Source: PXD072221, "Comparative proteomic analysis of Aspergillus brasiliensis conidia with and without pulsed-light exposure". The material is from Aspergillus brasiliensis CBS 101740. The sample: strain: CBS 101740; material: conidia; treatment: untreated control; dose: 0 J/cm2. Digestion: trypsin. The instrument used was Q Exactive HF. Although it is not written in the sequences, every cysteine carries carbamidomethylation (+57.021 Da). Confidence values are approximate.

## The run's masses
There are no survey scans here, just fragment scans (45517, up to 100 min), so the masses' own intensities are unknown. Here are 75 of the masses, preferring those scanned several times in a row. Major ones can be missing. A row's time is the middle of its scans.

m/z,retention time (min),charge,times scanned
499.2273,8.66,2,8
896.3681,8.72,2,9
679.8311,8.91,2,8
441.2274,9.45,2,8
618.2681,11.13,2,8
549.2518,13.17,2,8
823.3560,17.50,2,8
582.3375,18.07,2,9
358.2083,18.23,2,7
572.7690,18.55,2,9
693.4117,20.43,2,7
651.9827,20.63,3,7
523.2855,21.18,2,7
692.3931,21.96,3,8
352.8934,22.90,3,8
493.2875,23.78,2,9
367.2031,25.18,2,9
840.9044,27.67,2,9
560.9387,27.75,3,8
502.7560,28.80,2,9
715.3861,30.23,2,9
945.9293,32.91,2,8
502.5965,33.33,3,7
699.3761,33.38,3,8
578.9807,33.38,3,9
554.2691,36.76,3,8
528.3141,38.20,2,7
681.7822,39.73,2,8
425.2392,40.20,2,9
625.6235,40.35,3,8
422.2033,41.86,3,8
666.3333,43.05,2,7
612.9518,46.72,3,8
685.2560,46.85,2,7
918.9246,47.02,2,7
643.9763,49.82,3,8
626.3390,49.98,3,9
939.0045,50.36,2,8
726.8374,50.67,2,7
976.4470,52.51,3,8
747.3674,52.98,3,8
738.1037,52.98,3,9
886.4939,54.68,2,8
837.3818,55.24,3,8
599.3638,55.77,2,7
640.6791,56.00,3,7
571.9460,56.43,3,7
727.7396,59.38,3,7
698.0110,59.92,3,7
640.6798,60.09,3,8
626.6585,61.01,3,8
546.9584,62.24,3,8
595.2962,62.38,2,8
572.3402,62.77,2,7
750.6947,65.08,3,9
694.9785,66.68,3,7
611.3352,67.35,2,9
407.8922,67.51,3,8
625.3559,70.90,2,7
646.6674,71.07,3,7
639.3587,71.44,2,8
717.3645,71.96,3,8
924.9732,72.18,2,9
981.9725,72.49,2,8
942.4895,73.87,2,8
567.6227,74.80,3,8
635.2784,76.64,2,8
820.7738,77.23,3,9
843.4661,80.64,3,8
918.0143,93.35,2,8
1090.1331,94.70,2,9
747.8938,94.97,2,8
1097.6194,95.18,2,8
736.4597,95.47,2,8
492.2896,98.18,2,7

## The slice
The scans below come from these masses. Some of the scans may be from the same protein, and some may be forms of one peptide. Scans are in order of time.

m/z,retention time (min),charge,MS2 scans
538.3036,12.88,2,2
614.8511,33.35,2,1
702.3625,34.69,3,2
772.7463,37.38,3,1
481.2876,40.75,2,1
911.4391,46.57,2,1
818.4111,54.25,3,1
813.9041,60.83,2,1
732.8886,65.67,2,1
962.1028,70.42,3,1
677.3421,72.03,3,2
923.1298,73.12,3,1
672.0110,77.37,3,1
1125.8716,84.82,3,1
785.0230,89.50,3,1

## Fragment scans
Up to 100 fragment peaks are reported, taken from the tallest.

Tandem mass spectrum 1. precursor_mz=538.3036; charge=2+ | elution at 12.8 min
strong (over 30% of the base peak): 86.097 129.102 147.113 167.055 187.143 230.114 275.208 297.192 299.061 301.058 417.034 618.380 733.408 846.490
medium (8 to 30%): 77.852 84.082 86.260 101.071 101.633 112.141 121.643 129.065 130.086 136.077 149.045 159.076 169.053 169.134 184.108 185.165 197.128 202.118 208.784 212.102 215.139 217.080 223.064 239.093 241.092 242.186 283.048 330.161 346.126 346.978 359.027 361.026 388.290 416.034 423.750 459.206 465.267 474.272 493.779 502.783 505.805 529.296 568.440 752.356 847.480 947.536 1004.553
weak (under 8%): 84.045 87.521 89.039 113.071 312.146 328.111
Leading candidate: AGTLDTEIKK
Est. probability: 99%
From: CENP-V/GFA domain-containing protein (ASPBRDRAFT_131017, A0A1L9UD32)
Fragment ions:
* 84.045 = imm(E-H2O)
* 84.082 = imm(K-NH3)
* 86.097 = imm(L/I)
* 101.071 = a2
* 129.065 = b2
* 129.102 = y1-H2O
* 130.086 = y1-NH3
* 147.113 = y1
* 159.076 = GT internal
* 187.143 = TL-CO internal
* 197.128 = TL-H2O internal
* 202.118 = a3
* 212.102 = b3-H2O
* 215.139 = TL internal
* 217.080 = DT internal
* 230.114 = b3
* 242.186 = IK internal
* 275.208 = y2
* 328.111 = DTE-H2O internal
* 346.126 = DTE internal
* 388.290 = y3
* 423.750 = y7++
* 459.206 = LDTE internal
* 465.267 = y8-H2O++
* 474.272 = y8++
* 493.779 = y9-H2O++
* 502.783 = y9++
* 529.296 = parent-H2O++
* 618.380 = y5
* 733.408 = y6
* 846.490 = y7
* 947.536 = y8
* 1004.553 = y9

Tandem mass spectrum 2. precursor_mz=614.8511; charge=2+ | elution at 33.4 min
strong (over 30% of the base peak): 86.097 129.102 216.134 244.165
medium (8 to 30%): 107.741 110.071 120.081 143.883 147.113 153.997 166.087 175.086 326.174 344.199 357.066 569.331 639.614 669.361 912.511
Leading candidate: SKTPFVPLDPK
Est. probability: 99%
From: cysteine--tRNA ligase (ASPBRDRAFT_114710, A0A1L9UZW4)
Fragment ions:
* 86.097 = imm(L/I)
* 120.081 = imm(F)
* 129.102 = y1-H2O
* 147.113 = y1
* 216.134 = b2
* 244.165 = y2
* 326.174 = PLD internal
* 344.199 = PFV internal
* 569.331 = y5
* 669.361 = PFVPLD internal
* 912.511 = y8

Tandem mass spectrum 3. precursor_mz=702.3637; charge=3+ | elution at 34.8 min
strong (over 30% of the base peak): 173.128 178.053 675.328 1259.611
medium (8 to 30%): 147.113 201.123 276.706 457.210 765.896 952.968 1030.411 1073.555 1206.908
Leading candidate: TVTTTASAIADAAQKPDAASSK
Est. probability: 90%
From: cysteine--tRNA ligase (ASPBRDRAFT_114710, A0A1L9UZW4)
Fragment ions:
* 147.113 = y1
* 173.128 = a2
* 201.123 = b2
* 675.328 = y7
* 765.896 = y16++
* 952.968 = y20++
* 1073.555 = y11
* 1259.611 = y13

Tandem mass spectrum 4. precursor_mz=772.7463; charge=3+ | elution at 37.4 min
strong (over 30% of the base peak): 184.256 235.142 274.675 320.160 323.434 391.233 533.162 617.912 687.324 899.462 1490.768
Leading candidate: VYGVVLQGGALEADKKPGDAEAK selected as M+1
Est. probability: 60%
Other candidates: anything else (prob. 40%)
From: cysteine--tRNA ligase (ASPBRDRAFT_114710, A0A1L9UZW4), if the peptide is right
Fragment ions:
* 235.142 = a2
* 320.160 = b3
* 687.324 = y7
* 899.462 = y18++

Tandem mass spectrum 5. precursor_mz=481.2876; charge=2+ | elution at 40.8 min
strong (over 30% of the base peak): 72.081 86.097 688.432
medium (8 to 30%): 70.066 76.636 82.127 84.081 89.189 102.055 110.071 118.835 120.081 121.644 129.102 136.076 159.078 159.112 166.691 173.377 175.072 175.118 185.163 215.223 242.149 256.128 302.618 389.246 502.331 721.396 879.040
Leading candidate: SSVSVLLTR
Est. probability: 99%
From: Coatomer subunit gamma (ASPBRDRAFT_54474, A0A1L9ULW1)
Fragment ions:
* 72.081 = imm(V)
* 86.097 = imm(L/I)
* 175.072 = b2
* 175.118 = y1
* 256.128 = b3-H2O
* 389.246 = y3
* 502.331 = y4
* 688.432 = y6

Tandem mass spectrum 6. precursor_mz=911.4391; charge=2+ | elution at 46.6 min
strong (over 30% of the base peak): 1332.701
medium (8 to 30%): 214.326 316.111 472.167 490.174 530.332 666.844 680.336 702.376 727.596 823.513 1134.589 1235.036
Leading candidate: SSDEAPTSSSETLAQALK
Est. probability: 60%
Other candidates: anything else (prob. 40%)
From: cysteine--tRNA ligase (ASPBRDRAFT_114710, A0A1L9UZW4), if the peptide is right
Fragment ions:
* 316.111 = DEA internal
* 472.167 = b5-H2O
* 490.174 = b5
* 530.332 = y5
* 666.844 = y13++
* 702.376 = y14++
* 1134.589 = y11
* 1332.701 = y13

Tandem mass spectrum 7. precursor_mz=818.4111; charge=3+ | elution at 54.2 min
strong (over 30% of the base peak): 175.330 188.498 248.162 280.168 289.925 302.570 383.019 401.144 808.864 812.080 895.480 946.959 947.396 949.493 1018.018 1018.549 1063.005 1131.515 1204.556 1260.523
Leading candidate: QAAM[Oxidation]SGTAITAEQVKDIVDTSATK selected as M+1
Est. probability: 55%
Other candidates: anything else (prob. 45%)
From: cysteine--tRNA ligase (ASPBRDRAFT_114710, A0A1L9UZW4), if the peptide is right
Fragment ions:
* 248.162 = y2
* 401.144 = b4-NH3
* 812.080 = parent-H2O+++
* 895.480 = y17++
* 949.493 = y9
* 1018.018 = y20++
* 1131.515 = b12-NH3

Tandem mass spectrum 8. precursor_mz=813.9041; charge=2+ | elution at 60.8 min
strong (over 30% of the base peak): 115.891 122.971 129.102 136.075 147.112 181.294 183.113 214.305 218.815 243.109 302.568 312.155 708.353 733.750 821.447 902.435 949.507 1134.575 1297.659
Leading candidate: VTEYGQQIADFVEK
Est. probability: 90%
From: cysteine--tRNA ligase (ASPBRDRAFT_114710, A0A1L9UZW4)
Fragment ions:
* 129.102 = y1-H2O
* 136.075 = imm(Y)
* 147.112 = y1
* 183.113 = b2-H2O
* 312.155 = b3-H2O
* 708.353 = y6
* 821.447 = y7
* 902.435 = b8-NH3
* 949.507 = y8
* 1134.575 = y10
* 1297.659 = y11

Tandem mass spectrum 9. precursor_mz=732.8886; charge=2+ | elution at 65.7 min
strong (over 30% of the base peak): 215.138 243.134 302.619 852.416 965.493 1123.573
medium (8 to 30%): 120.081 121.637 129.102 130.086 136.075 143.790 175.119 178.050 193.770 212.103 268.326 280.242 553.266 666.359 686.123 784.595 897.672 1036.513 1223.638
Leading candidate: EIVSALGEISGAYR
Est. probability: 99%
From: Actin cytoskeleton-regulatory complex protein SLA1 (ASPBRDRAFT_126228, A0A1L9UIT7)
Fragment ions:
* 136.075 = imm(Y)
* 175.119 = y1
* 215.138 = a2
* 243.134 = b2
* 553.266 = y5
* 666.359 = y6
* 852.416 = y8
* 965.493 = y9
* 1123.573 = y11

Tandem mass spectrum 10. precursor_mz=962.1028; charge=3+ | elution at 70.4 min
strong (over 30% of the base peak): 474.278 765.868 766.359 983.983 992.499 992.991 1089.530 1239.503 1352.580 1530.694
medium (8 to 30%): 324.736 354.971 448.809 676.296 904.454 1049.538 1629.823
Leading candidate: TAVEEGHAEEEGIPTNEDELEEWIR selected as M+2
Est. probability: 60%
Other candidates: anything else (prob. 40%)
From: Malic enzyme (ASPBRDRAFT_137776, A0A1L9U4N2), if the peptide is right
Fragment ions:
* 474.278 = y3
* 1089.530 = y8
* 1239.503 = b12
* 1352.580 = b13
* 1530.694 = y12

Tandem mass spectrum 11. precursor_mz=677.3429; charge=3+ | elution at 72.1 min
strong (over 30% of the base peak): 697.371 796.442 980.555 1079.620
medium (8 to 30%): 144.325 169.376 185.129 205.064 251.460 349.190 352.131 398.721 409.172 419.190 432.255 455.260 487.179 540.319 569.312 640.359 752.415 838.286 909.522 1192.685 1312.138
Leading candidate: M[Oxidation]GFNDQEIVALVGAHSLGR
Est. probability: 99%
From: Peroxidase (ASPBRDRAFT_179180, A0A1L9UHG4)
Fragment ions:
* 185.129 = AL internal
* 205.064 = b2
* 349.190 = y7++
* 352.131 = b3
* 398.721 = y8++
* 432.255 = y4
* 455.260 = y9++
* 487.179 = NDQE internal
* 540.319 = y11++
* 569.312 = y5
* 640.359 = y6
* 697.371 = y7
* 796.442 = y8
* 909.522 = y9
* 980.555 = y10
* 1079.620 = y11

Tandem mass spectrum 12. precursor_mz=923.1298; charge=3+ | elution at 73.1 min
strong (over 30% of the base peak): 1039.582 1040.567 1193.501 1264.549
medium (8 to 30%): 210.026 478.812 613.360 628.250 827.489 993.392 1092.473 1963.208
Leading candidate: YAQNFVKDSM[Oxidation]DEAVLPDITPEVLR selected as M+1
Est. probability: 60%
Other candidates: anything else (prob. 40%)
From: Actin cytoskeleton-regulatory complex protein SLA1 (ASPBRDRAFT_126228, A0A1L9UIT7), if the peptide is right
Fragment ions:
* 613.360 = y5
* 827.489 = y7
* 1039.582 = y9

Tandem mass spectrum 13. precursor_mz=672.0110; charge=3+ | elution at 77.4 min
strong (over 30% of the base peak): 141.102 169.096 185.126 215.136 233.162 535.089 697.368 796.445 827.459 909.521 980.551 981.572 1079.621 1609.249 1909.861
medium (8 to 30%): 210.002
Relative to scan 11, the neutral mass is about 16.00 Da lighter. Recurring here: that scan's y7, y8, y9, y10 and y11.
Leading candidate: MGFNDQEIVALVGAHSLGR
Est. probability: 90%
From: Peroxidase (ASPBRDRAFT_179180, A0A1L9UHG4)
Fragment ions:
* 697.368 = y7
* 796.445 = y8
* 909.521 = y9
* 980.551 = y10
* 1079.621 = y11

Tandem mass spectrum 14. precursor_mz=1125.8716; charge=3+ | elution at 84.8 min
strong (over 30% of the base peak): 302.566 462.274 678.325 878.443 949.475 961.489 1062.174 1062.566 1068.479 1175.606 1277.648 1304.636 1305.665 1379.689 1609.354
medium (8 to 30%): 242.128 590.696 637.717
Leading candidate: EATVSDSDKPYSEVLDNFTSQLASLSLEDSK
Est. probability: 60%
Other candidates: anything else (prob. 40%)
From: cysteine--tRNA ligase (ASPBRDRAFT_114710, A0A1L9UZW4), if the peptide is right
Fragment ions:
* 678.325 = y6
* 878.443 = y8
* 949.475 = y9
* 1062.566 = y10
* 1277.648 = y12

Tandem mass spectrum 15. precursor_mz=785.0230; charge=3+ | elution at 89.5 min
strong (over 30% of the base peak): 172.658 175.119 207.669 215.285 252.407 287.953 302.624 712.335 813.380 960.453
Leading candidate: SGFDGPWDFSPTVFTNEFFR
Est. probability: 60%
Other candidates: anything else (prob. 40%)
From: Peroxidase (ASPBRDRAFT_179180, A0A1L9UHG4), if the peptide is right
Fragment ions:
* 175.119 = y1
* 712.335 = y5
* 813.380 = y6
* 960.453 = y7

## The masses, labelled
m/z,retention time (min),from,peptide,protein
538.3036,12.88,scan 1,AGTLDTEIKK,CENP-V/GFA domain-containing protein (A0A1L9UD32)
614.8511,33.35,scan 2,SKTPFVPLDPK,cysteine--tRNA ligase (A0A1L9UZW4)
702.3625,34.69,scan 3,TVTTTASAIADAAQKPDAASSK,cysteine--tRNA ligase (A0A1L9UZW4)
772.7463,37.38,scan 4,VYGVVLQGGALEADKKPGDAEAK selected as M+1 (uncertain),"cysteine--tRNA ligase (A0A1L9UZW4), if the peptide is right"
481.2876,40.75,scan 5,SSVSVLLTR,Coatomer subunit gamma (A0A1L9ULW1)
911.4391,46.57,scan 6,SSDEAPTSSSETLAQALK (uncertain),"cysteine--tRNA ligase (A0A1L9UZW4), if the peptide is right"
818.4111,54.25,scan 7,QAAM[Oxidation]SGTAITAEQVKDIVDTSATK selected as M+1 (uncertain),"cysteine--tRNA ligase (A0A1L9UZW4), if the peptide is right"
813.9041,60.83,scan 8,VTEYGQQIADFVEK,cysteine--tRNA ligase (A0A1L9UZW4)
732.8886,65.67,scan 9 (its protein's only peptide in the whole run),EIVSALGEISGAYR,Actin cytoskeleton-regulatory complex protein SLA1 (A0A1L9UIT7) (rests on one peptide)
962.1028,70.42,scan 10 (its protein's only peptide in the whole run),TAVEEGHAEEEGIPTNEDELEEWIR selected as M+2 (uncertain),"Malic enzyme (A0A1L9U4N2), if the peptide is right (rests on one peptide)"
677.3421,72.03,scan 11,M[Oxidation]GFNDQEIVALVGAHSLGR,Peroxidase (A0A1L9UHG4)
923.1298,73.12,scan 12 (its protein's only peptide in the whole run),YAQNFVKDSM[Oxidation]DEAVLPDITPEVLR selected as M+1 (uncertain),"Actin cytoskeleton-regulatory complex protein SLA1 (A0A1L9UIT7), if the peptide is right (rests on one peptide)"
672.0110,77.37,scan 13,MGFNDQEIVALVGAHSLGR,Peroxidase (A0A1L9UHG4)
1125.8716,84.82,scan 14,EATVSDSDKPYSEVLDNFTSQLASLSLEDSK (uncertain),"cysteine--tRNA ligase (A0A1L9UZW4), if the peptide is right"
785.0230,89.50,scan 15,SGFDGPWDFSPTVFTNEFFR (uncertain),"Peroxidase (A0A1L9UHG4), if the peptide is right"

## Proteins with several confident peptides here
- Scans 2, 3 and 8: 3 peptides of cysteine--tRNA ligase (ASPBRDRAFT_114710, A0A1L9UZW4). These scans cover residues 32-42, 186-207 and 266-279 of its 801 residues. Scans 4, 6, 7 and 14 may belong here too.